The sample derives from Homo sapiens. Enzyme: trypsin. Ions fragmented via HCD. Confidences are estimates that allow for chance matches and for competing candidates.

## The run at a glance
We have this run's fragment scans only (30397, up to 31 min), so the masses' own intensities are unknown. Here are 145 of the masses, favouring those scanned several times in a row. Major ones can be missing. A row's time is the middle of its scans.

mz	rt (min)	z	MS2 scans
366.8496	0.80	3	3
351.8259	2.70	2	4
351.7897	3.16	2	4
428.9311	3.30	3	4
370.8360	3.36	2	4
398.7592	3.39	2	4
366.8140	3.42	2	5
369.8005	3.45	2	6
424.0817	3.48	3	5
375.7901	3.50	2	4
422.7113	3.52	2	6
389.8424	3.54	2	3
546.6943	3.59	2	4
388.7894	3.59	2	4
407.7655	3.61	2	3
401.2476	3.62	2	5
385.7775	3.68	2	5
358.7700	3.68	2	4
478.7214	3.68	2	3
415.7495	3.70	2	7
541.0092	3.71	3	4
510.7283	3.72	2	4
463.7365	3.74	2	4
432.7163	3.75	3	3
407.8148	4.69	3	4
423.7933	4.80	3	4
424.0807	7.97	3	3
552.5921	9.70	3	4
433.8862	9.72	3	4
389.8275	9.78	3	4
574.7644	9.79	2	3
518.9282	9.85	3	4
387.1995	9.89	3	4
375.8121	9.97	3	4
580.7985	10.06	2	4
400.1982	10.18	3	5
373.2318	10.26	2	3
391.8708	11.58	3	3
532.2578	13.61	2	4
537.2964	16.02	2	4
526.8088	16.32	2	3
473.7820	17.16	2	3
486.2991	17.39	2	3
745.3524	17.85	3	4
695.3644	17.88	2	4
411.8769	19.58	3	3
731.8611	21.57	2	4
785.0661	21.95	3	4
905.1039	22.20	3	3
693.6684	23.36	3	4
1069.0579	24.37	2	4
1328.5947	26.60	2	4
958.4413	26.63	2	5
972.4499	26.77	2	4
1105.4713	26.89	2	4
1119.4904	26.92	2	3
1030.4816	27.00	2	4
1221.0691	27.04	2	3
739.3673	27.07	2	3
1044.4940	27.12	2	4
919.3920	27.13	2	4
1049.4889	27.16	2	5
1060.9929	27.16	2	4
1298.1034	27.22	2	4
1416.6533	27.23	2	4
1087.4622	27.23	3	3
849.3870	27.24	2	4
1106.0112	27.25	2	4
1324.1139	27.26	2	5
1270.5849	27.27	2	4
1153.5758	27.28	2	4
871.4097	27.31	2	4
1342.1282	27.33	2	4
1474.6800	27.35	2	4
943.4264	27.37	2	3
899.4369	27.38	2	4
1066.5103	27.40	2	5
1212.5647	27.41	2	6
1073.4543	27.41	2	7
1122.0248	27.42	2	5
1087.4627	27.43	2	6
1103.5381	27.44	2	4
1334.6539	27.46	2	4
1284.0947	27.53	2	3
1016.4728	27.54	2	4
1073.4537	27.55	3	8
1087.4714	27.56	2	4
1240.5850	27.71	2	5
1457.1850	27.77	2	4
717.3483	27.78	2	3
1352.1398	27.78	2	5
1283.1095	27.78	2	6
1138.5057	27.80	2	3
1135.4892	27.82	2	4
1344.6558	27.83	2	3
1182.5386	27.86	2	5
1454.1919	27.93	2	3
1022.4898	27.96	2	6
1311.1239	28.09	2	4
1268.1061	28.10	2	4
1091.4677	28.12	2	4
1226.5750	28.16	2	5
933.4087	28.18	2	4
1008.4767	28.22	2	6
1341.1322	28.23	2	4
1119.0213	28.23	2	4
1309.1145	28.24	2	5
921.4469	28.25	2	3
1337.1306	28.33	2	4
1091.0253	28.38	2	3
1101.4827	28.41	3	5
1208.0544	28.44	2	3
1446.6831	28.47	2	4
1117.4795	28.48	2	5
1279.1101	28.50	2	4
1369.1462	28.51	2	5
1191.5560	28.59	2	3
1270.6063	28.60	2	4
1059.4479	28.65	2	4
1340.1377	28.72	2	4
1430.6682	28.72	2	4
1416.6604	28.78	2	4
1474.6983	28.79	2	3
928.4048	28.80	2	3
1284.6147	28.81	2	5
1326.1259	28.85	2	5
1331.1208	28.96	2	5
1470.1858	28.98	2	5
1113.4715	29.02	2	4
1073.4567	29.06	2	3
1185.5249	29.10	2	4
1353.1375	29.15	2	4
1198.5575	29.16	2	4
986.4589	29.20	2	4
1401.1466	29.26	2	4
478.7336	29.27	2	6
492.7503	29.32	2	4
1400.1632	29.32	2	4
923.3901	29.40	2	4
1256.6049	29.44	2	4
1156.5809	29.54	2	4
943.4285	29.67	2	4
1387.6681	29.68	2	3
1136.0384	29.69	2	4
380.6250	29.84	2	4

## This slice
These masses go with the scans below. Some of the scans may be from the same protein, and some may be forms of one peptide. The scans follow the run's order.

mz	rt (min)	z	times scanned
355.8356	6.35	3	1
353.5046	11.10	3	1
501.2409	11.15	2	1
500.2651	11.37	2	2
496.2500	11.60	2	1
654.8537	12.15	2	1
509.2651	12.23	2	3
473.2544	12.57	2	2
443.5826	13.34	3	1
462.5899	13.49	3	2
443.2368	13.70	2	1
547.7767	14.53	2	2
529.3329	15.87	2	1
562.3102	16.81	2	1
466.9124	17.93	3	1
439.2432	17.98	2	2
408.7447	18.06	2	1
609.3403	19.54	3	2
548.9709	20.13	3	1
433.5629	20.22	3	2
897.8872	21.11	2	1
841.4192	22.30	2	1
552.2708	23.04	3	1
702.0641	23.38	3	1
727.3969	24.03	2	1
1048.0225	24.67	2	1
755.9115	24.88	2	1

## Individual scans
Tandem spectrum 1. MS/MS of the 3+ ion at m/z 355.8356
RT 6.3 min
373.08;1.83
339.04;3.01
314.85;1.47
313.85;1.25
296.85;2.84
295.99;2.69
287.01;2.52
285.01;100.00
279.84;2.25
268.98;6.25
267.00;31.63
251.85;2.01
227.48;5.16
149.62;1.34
Labelled peaks: no assignments
Top hit: no reliable match

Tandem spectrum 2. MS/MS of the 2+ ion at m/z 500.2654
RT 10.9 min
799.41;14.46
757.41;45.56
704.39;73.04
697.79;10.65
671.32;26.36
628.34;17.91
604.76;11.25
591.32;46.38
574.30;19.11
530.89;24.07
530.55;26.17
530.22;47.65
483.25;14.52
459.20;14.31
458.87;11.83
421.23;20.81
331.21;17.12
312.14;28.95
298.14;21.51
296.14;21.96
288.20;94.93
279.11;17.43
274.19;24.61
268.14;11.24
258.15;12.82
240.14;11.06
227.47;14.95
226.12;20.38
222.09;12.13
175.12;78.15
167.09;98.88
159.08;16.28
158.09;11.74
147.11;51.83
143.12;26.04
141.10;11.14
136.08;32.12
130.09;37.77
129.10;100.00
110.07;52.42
Labelled peaks:
mz,ion
158.09,y1-17
175.12,y1
226.12,b4-18(2+)
240.14,b2-17
628.34,y5
Top hit: KQDPQVER
Estimated probability: 90%

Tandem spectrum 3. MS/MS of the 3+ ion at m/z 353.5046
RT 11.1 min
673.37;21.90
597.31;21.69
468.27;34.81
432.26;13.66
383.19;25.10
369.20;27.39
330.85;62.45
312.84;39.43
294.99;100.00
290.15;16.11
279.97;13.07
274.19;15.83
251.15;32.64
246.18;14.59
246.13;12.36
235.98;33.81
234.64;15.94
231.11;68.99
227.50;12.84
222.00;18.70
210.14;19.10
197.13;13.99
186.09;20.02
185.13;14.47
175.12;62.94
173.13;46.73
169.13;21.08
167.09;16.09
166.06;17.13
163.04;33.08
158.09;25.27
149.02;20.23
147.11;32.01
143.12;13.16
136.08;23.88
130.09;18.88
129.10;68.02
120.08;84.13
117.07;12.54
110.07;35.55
Labelled peaks:
mz,ion
110.07,H immonium
120.08,F immonium
158.09,y1-17
175.12,y1
234.64,y3(2+)
290.15,y4-18(2+)
369.20,y2
383.19,y6-17(2+)
468.27,y3
597.31,y4
Top hit: EFNAEVH[Carbamidomethyl]R
Estimated probability: 90%

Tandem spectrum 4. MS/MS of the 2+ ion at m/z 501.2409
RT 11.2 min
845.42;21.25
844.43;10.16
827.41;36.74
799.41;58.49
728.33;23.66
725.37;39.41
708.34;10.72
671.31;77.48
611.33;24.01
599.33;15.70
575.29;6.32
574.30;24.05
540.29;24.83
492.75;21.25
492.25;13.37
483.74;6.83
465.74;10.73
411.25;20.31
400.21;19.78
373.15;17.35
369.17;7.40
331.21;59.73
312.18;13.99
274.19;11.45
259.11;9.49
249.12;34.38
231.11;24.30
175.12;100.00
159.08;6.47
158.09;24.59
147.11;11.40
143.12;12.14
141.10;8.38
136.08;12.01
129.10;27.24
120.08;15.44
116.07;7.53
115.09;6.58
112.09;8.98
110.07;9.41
Against scan 3, this peptide measures about 57.02 Da lighter. Shared peaks include that scan's y1. Moved by the same mass: scan 3's y2 to 312.18, y3 to 411.25, y4 to 540.29.
Labelled peaks:
mz,ion
110.07,H immonium
112.09,R-17 immonium
120.08,F immonium
158.09,y1-17
175.12,y1
249.12,a2
259.11,b2-18
312.18,y2
373.15,b3-18
411.25,y3
540.29,y4
611.33,y5
708.34,y6-17
725.37,y6
Top hit: EFNAEVHR
Estimated probability: 99%

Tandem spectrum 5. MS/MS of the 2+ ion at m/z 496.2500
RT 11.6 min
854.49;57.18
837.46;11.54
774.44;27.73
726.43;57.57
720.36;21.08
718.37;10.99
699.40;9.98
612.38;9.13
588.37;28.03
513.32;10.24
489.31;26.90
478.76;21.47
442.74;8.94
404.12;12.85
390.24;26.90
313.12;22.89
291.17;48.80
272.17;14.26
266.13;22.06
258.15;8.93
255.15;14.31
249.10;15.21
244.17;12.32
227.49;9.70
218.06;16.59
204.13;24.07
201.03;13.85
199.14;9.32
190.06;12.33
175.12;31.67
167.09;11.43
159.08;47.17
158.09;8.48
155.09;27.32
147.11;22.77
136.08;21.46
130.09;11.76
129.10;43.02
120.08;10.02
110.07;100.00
Labelled peaks:
mz,ion
129.10,y1-18
130.09,y1-17
147.11,y1
190.06,a2
204.13,y2
218.06,b2
291.17,y3
390.24,y4
404.12,b3
489.31,y5
588.37,y6
774.44,y7
Top hit: GC[Carbamidomethyl]E[Carbamidomethyl]VVVSGK
Estimated probability: 90%

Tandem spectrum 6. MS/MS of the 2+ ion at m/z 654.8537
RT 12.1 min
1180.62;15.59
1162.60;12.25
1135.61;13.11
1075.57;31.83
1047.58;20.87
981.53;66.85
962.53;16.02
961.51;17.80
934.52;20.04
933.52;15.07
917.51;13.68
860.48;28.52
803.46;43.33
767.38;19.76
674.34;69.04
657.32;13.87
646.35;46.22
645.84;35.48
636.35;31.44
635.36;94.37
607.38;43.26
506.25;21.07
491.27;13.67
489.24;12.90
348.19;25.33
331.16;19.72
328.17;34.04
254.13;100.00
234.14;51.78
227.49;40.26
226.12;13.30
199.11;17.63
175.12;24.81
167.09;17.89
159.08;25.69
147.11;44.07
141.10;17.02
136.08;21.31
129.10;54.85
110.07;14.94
Labelled peaks:
mz,ion
129.10,y1-18
147.11,y1
159.08,GT internal
226.12,PAG internal
234.14,y2
328.17,b2
331.16,y3-17
348.19,y3
489.24,y5-17
491.27,y10(2+)
506.25,y5
635.36,b5
645.84,precursor-18(2+)
646.35,precursor-17(2+)
657.32,y7-17
674.34,y7
803.46,b7
860.48,b8
961.51,b9
981.53,y10
1075.57,b10
1162.60,b11
Top hit: [Carbamidomethyl]-NRPPLPAGTNSK
Estimated probability: 70%

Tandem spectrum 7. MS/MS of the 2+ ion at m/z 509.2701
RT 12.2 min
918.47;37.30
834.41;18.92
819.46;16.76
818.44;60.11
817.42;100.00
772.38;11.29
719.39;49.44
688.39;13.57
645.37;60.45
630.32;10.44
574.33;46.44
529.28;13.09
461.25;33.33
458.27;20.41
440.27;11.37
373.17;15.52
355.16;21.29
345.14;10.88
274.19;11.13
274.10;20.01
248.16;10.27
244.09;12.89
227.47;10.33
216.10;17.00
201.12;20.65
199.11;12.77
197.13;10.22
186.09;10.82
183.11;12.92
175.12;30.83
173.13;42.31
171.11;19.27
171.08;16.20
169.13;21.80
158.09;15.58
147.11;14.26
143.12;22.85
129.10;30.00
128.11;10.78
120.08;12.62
Labelled peaks:
mz,ion
158.09,y1-17
173.13,a2
175.12,y1
183.11,b2-18
186.09,NA internal
201.12,b2
216.10,D[Carbamidomethyl]A-28 internal
244.09,D[Carbamidomethyl]A internal
274.10,TD[Carbamidomethyl] internal
345.14,TD[Carbamidomethyl]A internal
355.16,b3-18
373.17,b3
461.25,y4
574.33,y5
645.37,y6
817.42,y7
918.47,y8
Top hit: VTD[Carbamidomethyl]ALNATR
Estimated probability: 90%

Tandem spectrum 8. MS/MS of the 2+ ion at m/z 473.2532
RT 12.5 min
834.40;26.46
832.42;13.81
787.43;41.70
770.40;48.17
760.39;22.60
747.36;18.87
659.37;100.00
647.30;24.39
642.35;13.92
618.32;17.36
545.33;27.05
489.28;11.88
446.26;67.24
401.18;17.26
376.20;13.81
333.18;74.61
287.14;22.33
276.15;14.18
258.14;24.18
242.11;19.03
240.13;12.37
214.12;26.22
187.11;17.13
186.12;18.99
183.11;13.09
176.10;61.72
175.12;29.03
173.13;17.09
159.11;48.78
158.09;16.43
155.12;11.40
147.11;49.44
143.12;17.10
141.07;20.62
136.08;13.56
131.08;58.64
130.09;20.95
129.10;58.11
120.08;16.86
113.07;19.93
Labelled peaks:
mz,ion
129.10,y1-18
130.09,y1-17
131.08,a1
147.11,y1
186.12,NV-28 internal
214.12,NV internal
258.14,y2-18
276.15,y2
287.14,b2
333.18,y3
401.18,b3
446.26,y4
545.33,y5
642.35,y6-17
659.37,y6
770.40,y7-17
787.43,y7
Top hit: [Carbamidomethyl]-TQNVLGEK
Estimated probability: 90%

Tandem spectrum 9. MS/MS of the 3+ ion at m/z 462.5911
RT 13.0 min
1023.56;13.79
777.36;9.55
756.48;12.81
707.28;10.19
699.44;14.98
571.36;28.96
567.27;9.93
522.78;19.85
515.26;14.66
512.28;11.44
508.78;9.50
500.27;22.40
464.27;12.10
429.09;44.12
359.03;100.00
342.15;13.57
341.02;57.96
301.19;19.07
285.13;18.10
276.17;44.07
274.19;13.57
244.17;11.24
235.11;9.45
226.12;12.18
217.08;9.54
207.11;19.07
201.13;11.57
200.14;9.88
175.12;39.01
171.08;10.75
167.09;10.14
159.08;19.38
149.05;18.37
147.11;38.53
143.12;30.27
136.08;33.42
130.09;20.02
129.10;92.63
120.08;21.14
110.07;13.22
Labelled peaks:
mz,ion
110.07,H immonium
129.10,y1-18
130.09,y1-17
136.08,Y immonium
147.11,y1
244.17,y2
276.17,y4(2+)
512.28,y9(2+)
515.26,b9(2+)
1023.56,y9
Top hit: KYASSANLH[Carbamidomethyl]LPK
Estimated probability: 40%

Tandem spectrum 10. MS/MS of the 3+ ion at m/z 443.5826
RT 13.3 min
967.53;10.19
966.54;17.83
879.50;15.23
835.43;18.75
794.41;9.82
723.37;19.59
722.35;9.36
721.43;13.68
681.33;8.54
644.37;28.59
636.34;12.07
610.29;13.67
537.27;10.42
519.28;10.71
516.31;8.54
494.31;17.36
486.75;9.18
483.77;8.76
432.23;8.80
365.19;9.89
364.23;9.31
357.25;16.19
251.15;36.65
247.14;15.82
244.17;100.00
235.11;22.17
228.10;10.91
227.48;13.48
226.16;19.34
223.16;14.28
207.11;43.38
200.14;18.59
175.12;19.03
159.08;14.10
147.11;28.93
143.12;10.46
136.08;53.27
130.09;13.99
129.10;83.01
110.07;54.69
Labelled peaks:
mz,ion
110.07,H immonium
129.10,y1-18
130.09,y1-17
136.08,Y immonium
147.11,y1
159.08,AS internal
207.11,YA-28 internal
223.16,LH-28 internal
226.16,y2-18
235.11,YA internal
244.17,y2
251.15,LH internal
357.25,y3
364.23,LHL internal
365.19,NLH internal
483.77,y9(2+)
486.75,b9(2+)
494.31,y4
537.27,b5
722.35,b7
835.43,b8
879.50,y8
966.54,y9
Top hit: KYASSANLHLPK
Estimated probability: 99%

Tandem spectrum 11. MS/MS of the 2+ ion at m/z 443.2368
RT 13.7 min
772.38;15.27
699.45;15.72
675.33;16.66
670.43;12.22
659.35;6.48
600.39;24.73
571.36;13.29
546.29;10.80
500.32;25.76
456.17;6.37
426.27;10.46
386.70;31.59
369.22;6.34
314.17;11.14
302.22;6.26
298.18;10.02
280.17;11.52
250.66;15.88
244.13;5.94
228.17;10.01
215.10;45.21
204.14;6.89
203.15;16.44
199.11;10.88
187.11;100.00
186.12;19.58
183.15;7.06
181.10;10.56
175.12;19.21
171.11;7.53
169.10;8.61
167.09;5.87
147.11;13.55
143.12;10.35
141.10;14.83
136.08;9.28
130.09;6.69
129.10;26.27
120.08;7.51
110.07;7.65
Labelled peaks:
mz,ion
129.10,y1-18
130.09,y1-17
147.11,y1
183.15,a2
186.12,y2-18
187.11,y2-17
204.14,y2
386.70,y7(2+)
456.17,PEGD[Carbamidomethyl] internal
546.29,y5
675.33,y6
772.38,y7
Top hit: LPEGD[Carbamidomethyl]LGK
Estimated probability: 70%

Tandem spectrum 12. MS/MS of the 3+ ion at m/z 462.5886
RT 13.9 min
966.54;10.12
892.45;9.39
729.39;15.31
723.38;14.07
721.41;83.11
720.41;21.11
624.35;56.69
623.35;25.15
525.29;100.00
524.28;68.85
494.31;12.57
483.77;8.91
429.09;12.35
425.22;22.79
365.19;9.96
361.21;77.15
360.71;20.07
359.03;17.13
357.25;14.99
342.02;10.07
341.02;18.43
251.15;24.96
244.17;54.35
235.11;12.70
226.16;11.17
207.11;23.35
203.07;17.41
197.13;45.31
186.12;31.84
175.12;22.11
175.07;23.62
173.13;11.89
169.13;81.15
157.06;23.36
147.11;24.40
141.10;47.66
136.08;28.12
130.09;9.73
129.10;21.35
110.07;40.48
Against scan 10, the neutral mass is about 57.02 Da heavier. The peaks in common include scan 10's y1, y2, y3, y4, y9 and y9(2+). Shifted by that mass: scan 10's b8 to 892.45.
Labelled peaks:
mz,ion
110.07,H immonium
129.10,y1-18
130.09,y1-17
136.08,Y immonium
147.11,y1
186.12,b1
226.16,y2-18
244.17,y2
357.25,y3
365.19,NLH internal
483.77,y9(2+)
494.31,y4
892.45,b8
966.54,y9
Top hit: [Carbamidomethyl]-KYASSANLHLPK
Estimated probability: 75%
Lower-ranked matches: K[Carbamidomethyl]YASSANLHLPK (prob. 15%)
Same sequence; the site is what is uncertain.

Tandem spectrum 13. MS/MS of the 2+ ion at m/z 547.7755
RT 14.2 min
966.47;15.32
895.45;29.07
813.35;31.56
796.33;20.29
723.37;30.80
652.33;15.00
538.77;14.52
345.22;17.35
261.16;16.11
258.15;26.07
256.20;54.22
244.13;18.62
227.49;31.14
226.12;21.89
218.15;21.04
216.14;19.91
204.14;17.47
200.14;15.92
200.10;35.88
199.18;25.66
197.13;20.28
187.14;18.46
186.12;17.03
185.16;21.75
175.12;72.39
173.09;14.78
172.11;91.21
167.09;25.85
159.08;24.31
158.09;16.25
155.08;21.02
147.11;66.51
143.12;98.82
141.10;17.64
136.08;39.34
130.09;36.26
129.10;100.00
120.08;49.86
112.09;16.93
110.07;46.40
Labelled peaks:
mz,ion
120.08,F immonium
129.10,y1-18
130.09,y1-17
147.11,y1
172.11,a2
200.10,b2
200.14,y2-18
218.15,y2
226.12,ATA-18 internal
244.13,ATA internal
652.33,y6
723.37,y7
895.45,y9
Top hit: [Carbamidomethyl]-AATAAADFTAK
Estimated probability: 65%

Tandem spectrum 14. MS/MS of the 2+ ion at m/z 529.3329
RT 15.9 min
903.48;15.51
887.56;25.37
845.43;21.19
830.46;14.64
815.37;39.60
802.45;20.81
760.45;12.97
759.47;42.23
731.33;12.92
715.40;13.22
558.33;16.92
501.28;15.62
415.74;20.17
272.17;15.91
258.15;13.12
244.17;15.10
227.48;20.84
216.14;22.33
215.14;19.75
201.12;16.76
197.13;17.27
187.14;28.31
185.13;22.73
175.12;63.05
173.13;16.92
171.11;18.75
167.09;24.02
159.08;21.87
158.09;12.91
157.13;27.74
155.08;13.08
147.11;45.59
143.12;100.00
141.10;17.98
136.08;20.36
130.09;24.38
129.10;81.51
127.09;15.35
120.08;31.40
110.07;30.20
Labelled peaks:
mz,ion
129.10,y1-18
130.09,y1-17
143.12,a1
147.11,y1
171.11,b1
215.14,y4-17(2+)
759.47,y7
887.56,y8
Top hit: [Carbamidomethyl]-IKEIAVTVK
Estimated probability: 40%

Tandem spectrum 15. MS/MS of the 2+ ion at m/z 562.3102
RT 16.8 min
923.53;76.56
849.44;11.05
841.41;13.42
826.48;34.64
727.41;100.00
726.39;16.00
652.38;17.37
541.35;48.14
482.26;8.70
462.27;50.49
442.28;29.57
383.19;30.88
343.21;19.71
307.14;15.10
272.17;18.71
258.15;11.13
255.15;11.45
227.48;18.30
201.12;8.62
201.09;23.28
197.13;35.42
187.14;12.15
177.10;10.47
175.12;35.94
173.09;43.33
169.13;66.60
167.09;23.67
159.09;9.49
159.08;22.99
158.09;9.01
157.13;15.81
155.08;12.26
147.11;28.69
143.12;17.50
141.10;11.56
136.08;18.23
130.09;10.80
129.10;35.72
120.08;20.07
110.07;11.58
Labelled peaks:
mz,ion
158.09,y1-17
169.13,PV-28 internal
173.09,a2
175.12,y1
197.13,PV internal
201.09,b2
255.15,y2-17
272.17,y2
343.21,y3
383.19,PVE[Carbamidomethyl] internal
442.28,y4
462.27,y8(2+)
482.26,PVE[Carbamidomethyl]V internal
541.35,y5
727.41,y6
826.48,y7
923.53,y8
Top hit: AEPVE[Carbamidomethyl]VVAPR
Estimated probability: 90%

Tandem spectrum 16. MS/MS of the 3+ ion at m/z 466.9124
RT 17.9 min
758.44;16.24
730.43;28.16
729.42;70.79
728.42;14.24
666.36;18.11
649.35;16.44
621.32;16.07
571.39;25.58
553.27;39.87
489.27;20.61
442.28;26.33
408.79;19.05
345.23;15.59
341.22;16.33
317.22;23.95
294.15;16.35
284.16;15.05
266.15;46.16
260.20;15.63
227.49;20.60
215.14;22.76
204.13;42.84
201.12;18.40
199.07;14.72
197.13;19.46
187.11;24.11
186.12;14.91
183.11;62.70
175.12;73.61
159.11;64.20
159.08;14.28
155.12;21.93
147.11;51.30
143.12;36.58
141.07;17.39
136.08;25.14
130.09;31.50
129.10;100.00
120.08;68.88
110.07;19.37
Labelled peaks:
mz,ion
129.10,y1-18
130.09,y1-17
147.11,y1
159.08,a1
159.11,y3(2+)
186.12,y2-18
187.11,y2-17
204.13,y2
317.22,y3
489.27,y5
553.27,b4-18
666.36,b5-18
Top hit: [Carbamidomethyl]-EDLRLPEGDLGK
Estimated probability: 20%
Lower-ranked matches: ED[Carbamidomethyl]LRLPEGDLGK (prob. 15%); E[Carbamidomethyl]DLRLPEGDLGK (prob. 5%)
Same sequence; the site is what is uncertain.

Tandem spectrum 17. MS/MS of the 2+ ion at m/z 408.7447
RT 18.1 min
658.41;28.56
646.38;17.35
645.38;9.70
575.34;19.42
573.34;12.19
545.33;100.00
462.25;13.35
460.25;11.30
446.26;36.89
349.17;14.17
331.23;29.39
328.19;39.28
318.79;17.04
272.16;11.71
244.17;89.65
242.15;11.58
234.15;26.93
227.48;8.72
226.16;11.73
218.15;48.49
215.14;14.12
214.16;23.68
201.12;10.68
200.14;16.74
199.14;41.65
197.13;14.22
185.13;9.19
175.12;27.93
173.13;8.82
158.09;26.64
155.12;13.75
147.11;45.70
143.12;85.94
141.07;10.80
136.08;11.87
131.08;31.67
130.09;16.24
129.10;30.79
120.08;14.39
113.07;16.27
Labelled peaks:
mz,ion
129.10,y1-18
130.09,y1-17
131.08,a1
147.11,y1
185.13,IA internal
200.14,y2-18
201.12,y2-17
218.15,y2
244.17,a2
272.16,b2
328.19,LVD internal
331.23,y3
446.26,y4
545.33,y5
658.41,y6
Top hit: [Carbamidomethyl]-TLVDIAK
Estimated probability: 85%

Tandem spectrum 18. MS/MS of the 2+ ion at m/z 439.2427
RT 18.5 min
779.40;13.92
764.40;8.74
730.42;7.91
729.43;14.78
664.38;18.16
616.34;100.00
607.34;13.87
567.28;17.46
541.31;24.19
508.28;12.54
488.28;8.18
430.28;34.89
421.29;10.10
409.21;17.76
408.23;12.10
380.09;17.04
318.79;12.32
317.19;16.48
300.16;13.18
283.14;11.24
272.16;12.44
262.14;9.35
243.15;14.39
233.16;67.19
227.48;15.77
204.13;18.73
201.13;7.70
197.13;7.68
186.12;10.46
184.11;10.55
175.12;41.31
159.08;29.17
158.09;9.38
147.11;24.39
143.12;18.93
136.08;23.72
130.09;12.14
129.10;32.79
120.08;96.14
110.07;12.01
Labelled peaks:
mz,ion
120.08,F immonium
129.10,y1-18
130.09,y1-17
147.11,y1
243.15,a2
262.14,y2
409.21,y3
508.28,y4
607.34,y5
616.34,b5
Top hit: [Carbamidomethyl]-NVVVFDK
Estimated probability: 70%

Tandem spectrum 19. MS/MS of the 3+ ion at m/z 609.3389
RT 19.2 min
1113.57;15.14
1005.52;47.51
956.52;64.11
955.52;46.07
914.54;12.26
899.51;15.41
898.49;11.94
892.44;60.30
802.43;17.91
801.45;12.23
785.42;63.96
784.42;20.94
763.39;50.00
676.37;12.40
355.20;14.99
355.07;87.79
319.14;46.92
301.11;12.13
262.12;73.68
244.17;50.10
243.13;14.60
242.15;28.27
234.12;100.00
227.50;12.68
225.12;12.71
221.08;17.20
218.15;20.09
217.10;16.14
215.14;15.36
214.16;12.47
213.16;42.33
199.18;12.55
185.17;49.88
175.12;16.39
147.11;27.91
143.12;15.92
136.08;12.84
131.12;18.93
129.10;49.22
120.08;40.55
Labelled peaks:
mz,ion
129.10,y1-18
147.11,y1
214.16,a2
218.15,y2
225.12,b2-17
242.15,b2
784.42,y7-17
801.45,y7
914.54,y8
Top hit: LQQLED[Carbamidomethyl]KLNNELLAK
Estimated probability: 25%
Lower-ranked matches: LQQLE[Carbamidomethyl]DKLNNELLAK (prob. 15%)
Same sequence; the site is what is uncertain.

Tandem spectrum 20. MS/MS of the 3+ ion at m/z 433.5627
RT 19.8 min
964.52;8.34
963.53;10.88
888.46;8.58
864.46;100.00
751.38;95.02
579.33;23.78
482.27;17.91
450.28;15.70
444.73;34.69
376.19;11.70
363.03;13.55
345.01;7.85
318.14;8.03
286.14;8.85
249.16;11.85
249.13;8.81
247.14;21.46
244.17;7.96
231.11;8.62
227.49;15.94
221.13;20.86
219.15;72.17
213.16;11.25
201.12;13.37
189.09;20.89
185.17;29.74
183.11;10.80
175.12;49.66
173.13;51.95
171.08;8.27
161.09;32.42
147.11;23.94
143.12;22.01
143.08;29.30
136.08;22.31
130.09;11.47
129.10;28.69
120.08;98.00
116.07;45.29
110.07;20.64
Labelled peaks:
mz,ion
120.08,F immonium
161.09,a2
171.08,b2-18
175.12,y1
185.17,VL-28 internal
189.09,b2
213.16,VL internal
219.15,FV-28 internal
221.13,TF-28 internal
231.11,TF-18 internal
247.14,FV internal
249.13,TF internal
286.14,LD[Carbamidomethyl] internal
318.14,b3-18
376.19,y5(2+)
450.28,y3
482.27,y7(2+)
579.33,y4
751.38,y5
864.46,y6
963.53,y7
Top hit: STFVLD[Carbamidomethyl]EFKR
Estimated probability: 75%

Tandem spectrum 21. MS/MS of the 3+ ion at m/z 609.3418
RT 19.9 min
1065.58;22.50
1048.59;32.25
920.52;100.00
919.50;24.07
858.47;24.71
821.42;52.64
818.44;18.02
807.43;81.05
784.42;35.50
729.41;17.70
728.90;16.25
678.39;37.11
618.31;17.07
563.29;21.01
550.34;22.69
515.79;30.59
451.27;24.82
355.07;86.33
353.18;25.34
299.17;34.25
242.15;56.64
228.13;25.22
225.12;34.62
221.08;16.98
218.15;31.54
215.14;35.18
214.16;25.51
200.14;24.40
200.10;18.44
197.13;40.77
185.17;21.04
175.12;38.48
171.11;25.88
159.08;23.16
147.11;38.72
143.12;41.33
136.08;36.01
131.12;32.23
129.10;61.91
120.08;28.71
Labelled peaks:
mz,ion
129.10,y1-18
147.11,y1
200.14,y2-18
214.16,a2
218.15,y2
225.12,b2-17
242.15,b2
353.18,b3-17
550.34,y9(2+)
728.90,y12(2+)
729.41,y12(2+) M+1
784.42,y13-17(2+)
858.47,y7
1065.58,b9-17
Top hit: LQQLEDKLNNE[Carbamidomethyl]LLAK
Estimated probability: 35%

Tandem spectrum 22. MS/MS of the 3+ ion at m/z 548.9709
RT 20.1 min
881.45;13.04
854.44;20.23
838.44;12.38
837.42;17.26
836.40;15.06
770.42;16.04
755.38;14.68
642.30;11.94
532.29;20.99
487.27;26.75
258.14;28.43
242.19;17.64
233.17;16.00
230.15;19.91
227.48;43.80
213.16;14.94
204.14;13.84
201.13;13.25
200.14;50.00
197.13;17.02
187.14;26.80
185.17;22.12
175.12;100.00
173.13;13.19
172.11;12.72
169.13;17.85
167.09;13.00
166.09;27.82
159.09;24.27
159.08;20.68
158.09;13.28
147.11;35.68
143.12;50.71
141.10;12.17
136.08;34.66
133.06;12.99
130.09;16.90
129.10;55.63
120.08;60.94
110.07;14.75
Labelled peaks: no assignments
Top hit: unassigned

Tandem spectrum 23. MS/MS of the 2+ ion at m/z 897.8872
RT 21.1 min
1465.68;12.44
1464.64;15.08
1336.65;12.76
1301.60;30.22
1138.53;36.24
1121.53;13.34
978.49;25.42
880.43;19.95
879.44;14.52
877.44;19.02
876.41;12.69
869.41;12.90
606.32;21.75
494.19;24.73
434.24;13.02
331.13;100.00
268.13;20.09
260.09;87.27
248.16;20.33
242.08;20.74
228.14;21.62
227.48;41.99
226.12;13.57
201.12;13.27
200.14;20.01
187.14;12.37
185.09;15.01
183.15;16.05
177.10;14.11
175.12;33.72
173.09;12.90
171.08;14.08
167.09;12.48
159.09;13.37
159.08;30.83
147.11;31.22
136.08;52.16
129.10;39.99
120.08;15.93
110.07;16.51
Labelled peaks:
mz,ion
129.10,y1-18
136.08,Y immonium
147.11,y1
159.08,TG internal
159.09,W immonium
173.09,TA internal
201.12,VT internal
242.08,b2-18
248.16,y2
260.09,b2
331.13,b3
434.24,y3
494.19,b4
606.32,y5
877.44,y8
978.49,y9
1138.53,y10
1301.60,y11
1464.64,y12
Top hit: [Carbamidomethyl]-SDAYYC[Carbamidomethyl]TGDVTAWTK
Estimated probability: 50%
Lower-ranked matches: SD[Carbamidomethyl]AYYC[Carbamidomethyl]TGDVTAWTK (prob. 25%)
Same sequence; the site is what is uncertain.

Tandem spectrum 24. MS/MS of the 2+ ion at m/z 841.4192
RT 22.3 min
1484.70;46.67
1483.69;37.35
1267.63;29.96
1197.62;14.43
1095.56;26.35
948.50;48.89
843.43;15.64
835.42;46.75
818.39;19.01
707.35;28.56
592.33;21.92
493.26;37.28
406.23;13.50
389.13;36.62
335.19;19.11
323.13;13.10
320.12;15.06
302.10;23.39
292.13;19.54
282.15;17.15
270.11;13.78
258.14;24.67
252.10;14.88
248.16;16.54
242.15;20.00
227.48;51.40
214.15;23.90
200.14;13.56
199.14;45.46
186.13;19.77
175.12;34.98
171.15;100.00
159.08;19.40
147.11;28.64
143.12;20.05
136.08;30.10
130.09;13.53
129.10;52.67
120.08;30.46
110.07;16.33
Labelled peaks:
mz,ion
120.08,F immonium
129.10,y1-18
130.09,y1-17
147.11,y1
159.08,SA internal
171.15,a2
199.14,b2
248.16,y2
258.14,VSA internal
292.13,D[Carbamidomethyl]F-28 internal
302.10,ED[Carbamidomethyl] internal
320.12,D[Carbamidomethyl]F internal
335.19,y3
389.13,SED[Carbamidomethyl] internal
406.23,y4
493.26,y5
592.33,y6
707.35,y7
818.39,y8-17
835.42,y8
948.50,y9
1095.56,y10
1267.63,y11
1483.69,y13
1484.70,y13 M+1
Top hit: VVSED[Carbamidomethyl]FLQDVSASTK
Estimated probability: 85%

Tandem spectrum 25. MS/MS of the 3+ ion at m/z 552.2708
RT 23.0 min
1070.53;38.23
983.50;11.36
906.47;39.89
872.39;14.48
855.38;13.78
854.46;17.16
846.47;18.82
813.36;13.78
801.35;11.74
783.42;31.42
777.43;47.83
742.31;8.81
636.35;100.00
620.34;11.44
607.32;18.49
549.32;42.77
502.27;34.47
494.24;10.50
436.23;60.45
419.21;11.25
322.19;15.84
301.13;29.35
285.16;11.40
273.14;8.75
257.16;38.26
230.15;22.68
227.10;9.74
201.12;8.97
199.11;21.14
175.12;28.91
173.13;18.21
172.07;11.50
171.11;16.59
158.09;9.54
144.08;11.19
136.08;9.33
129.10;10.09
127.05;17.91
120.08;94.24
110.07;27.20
Labelled peaks:
mz,ion
110.07,H immonium
120.08,F immonium
136.08,Y immonium
144.08,a1
158.09,y1-17
172.07,b1
173.13,SI-28 internal
175.12,y1
201.12,SI internal
257.16,a2
273.14,YH-28 internal
285.16,b2
301.13,YH internal
322.19,y2
419.21,y3-17
436.23,y3
549.32,y4
636.35,y5
783.42,y6
801.35,b6
854.46,y7
872.39,b7
983.50,y8
1070.53,y9
Top hit: [Carbamidomethyl]-NLYHSEAFSINFR
Estimated probability: 85%

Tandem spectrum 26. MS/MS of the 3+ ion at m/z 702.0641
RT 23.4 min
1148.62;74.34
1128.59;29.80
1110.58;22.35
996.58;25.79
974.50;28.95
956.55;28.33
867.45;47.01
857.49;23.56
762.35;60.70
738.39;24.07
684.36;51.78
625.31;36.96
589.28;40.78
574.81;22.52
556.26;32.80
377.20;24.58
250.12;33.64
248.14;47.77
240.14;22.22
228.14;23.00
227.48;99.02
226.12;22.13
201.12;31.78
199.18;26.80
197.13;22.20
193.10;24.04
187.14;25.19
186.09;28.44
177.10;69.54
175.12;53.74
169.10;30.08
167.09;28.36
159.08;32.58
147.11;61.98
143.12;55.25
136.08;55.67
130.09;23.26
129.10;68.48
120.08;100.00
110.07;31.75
Labelled peaks:
mz,ion
110.07,H immonium
175.12,y1
574.81,y10(2+)
625.31,y5
738.39,y6
867.45,y7
956.55,b18-18(2+)
1148.62,y10
Top hit: KISSIQSIVPALEIANAH[Carbamidomethyl]R
Estimated probability: 35%

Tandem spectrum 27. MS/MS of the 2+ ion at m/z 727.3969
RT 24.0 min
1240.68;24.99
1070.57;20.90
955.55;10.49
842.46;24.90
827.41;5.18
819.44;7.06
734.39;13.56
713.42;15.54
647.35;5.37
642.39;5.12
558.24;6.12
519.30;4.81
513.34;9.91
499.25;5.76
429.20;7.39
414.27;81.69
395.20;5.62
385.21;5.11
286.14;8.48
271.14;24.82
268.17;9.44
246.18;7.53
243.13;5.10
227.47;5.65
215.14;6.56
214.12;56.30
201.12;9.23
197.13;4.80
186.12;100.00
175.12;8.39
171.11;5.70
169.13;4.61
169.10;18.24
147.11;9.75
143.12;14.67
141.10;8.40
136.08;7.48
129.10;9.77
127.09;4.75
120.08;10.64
Labelled peaks:
mz,ion
129.10,y1-18
141.10,PA-28 internal
143.12,GL-28 internal
147.11,y1
169.10,PA internal
169.13,VP-28 internal
171.11,GL internal
186.12,a2
197.13,VP internal
214.12,b2
243.13,IE internal
246.18,y2
268.17,VPA internal
271.14,b3
286.14,GLD internal
385.21,VGLD internal
414.27,y4
429.20,DIEA internal
499.25,b5
513.34,y5
642.39,y6
713.42,y7
842.46,y8
955.55,y9
1070.57,y10
1240.68,y12
Top hit: NVGLDIEAEVPAVK
Estimated probability: 99%

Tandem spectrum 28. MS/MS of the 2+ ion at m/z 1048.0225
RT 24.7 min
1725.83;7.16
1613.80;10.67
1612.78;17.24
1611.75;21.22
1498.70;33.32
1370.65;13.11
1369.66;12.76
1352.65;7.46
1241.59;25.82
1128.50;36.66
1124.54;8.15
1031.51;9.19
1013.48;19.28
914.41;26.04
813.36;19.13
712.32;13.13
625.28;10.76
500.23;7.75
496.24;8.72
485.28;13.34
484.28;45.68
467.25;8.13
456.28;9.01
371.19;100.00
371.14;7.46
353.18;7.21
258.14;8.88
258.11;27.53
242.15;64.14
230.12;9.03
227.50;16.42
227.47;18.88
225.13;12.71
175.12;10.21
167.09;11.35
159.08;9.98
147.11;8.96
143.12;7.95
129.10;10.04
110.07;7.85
Labelled peaks:
mz,ion
129.10,y1-18
147.11,y1
225.13,b2-17
230.12,QE-28 internal
242.15,b2
258.11,QE internal
353.18,b3-18
371.19,b3
456.28,a4
467.25,b4-17
484.28,b4
496.24,y3
625.28,y4
712.32,y5
813.36,y6
914.41,y7
1013.48,y8
1128.50,y9
1241.59,y10
1352.65,y11-17
1369.66,y11
1498.70,y12
1611.75,y13
Top hit: IQEIIEQLDVTTSEYE[Carbamidomethyl]K
Estimated probability: 40%
Lower-ranked matches: IQEIIEQLDVTTSE[Carbamidomethyl]YEK (prob. 25%)
Same sequence; the site is what is uncertain.

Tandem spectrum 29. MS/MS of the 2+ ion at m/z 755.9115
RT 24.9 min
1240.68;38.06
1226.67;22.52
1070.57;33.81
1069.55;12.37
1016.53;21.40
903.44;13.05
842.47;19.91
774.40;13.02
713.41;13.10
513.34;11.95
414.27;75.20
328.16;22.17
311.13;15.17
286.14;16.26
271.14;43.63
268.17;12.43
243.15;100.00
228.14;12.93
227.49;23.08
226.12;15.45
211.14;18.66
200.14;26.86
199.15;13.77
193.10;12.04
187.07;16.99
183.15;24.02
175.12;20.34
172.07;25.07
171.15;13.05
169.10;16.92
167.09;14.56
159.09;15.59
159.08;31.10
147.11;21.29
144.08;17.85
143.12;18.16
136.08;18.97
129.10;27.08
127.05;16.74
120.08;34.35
Against scan 27, the neutral mass is about 57.03 Da heavier. Shared peaks include scan 27's y1, y4, y5, y7, y8, y10 and y12. Moved by the same mass: scan 27's b2 to 271.14, b3 to 328.16.
Labelled peaks:
mz,ion
129.10,y1-18
144.08,a1
147.11,y1
169.10,PA internal
172.07,b1
243.15,a2
268.17,VPA internal
271.14,b2
286.14,GLD internal
311.13,b3-17
328.16,b3
414.27,y4
513.34,y5
713.41,y7
842.47,y8
1070.57,y10
1240.68,y12
Top hit: [Carbamidomethyl]-NVGLDIEAEVPAVK
Estimated probability: 80%

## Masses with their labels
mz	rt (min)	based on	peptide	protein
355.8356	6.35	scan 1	not assigned	-
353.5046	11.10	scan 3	EFNAEVH[Carbamidomethyl]R	RPL5
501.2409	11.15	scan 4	EFNAEVHR	RPL5
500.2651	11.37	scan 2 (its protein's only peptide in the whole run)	KQDPQVER	DNAJB13 (rests on one peptide)
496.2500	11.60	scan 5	GC[Carbamidomethyl]E[Carbamidomethyl]VVVSGK	RPS3
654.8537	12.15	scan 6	[Carbamidomethyl]-NRPPLPAGTNSK (uncertain)	TMPO, if the peptide is right
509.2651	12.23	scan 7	VTD[Carbamidomethyl]ALNATR	HSPD1
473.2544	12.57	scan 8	[Carbamidomethyl]-TQNVLGEK	RPS3
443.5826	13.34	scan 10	KYASSANLHLPK	SERPINA1 of Bos taurus, a contaminant
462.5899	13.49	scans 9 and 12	[Carbamidomethyl]-KYASSANLHLPK (site uncertain)	SERPINA1 of Bos taurus, a contaminant
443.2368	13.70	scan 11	LPEGD[Carbamidomethyl]LGK (uncertain)	EIF5A (or a close relative), if the peptide is right
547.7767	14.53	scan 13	[Carbamidomethyl]-AATAAADFTAK (uncertain)	STRAP, if the peptide is right
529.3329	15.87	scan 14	[Carbamidomethyl]-IKEIAVTVK (only a guess)	CCT7, if the peptide is right
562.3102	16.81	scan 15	AEPVE[Carbamidomethyl]VVAPR	PARP1
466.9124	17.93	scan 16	[Carbamidomethyl]-EDLRLPEGDLGK (only a guess)	EIF5A (or a close relative), if the peptide is right
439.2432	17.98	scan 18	[Carbamidomethyl]-NVVVFDK (uncertain)	PRPF19 (or a close relative), if the peptide is right
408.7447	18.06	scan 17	[Carbamidomethyl]-TLVDIAK	CCT7 (or a close relative)
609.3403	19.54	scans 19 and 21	LQQLEDKLNNE[Carbamidomethyl]LLAK (only a guess)	SERPINA1 of Bos taurus, a contaminant, if the peptide is right
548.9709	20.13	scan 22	not assigned	-
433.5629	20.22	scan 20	STFVLD[Carbamidomethyl]EFKR (uncertain)	EEF1G, if the peptide is right
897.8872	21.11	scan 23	[Carbamidomethyl]-SDAYYC[Carbamidomethyl]TGDVTAWTK (only a guess)	PARP1, if the peptide is right
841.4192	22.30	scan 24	VVSED[Carbamidomethyl]FLQDVSASTK	PARP1
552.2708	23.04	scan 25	[Carbamidomethyl]-NLYHSEAFSINFR	SERPINA1 of Bos taurus, a contaminant
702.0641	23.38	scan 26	KISSIQSIVPALEIANAH[Carbamidomethyl]R (only a guess)	HSPD1, if the peptide is right
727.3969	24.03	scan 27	NVGLDIEAEVPAVK	CCT8
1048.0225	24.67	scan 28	IQEIIEQLDVTTSEYE[Carbamidomethyl]K (only a guess)	HSPD1, if the peptide is right
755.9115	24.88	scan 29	[Carbamidomethyl]-NVGLDIEAEVPAVK (uncertain)	CCT8, if the peptide is right

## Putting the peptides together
- Scans 5 and 8: 2 peptides of Small ribosomal subunit protein uS3 (RPS3, P23396). These scans cover residues 55-62 and 133-141 of its 243 residues.
- Scans 10, 12 and 25: 2 peptides of Alpha-1-antiproteinase (SERPINA1, P34955, Bos taurus), a common contaminant. These scans cover residues 158-170 and 301-312 of its 416 residues. Scans 9, 19 and 21 may belong here too.
- Scans 15 and 24: 2 peptides of Poly [ADP-ribose] polymerase 1 (PARP1, P09874). These scans cover residues 453-467 and 487-496 of its 1014 residues. Scan 23 may belong here too.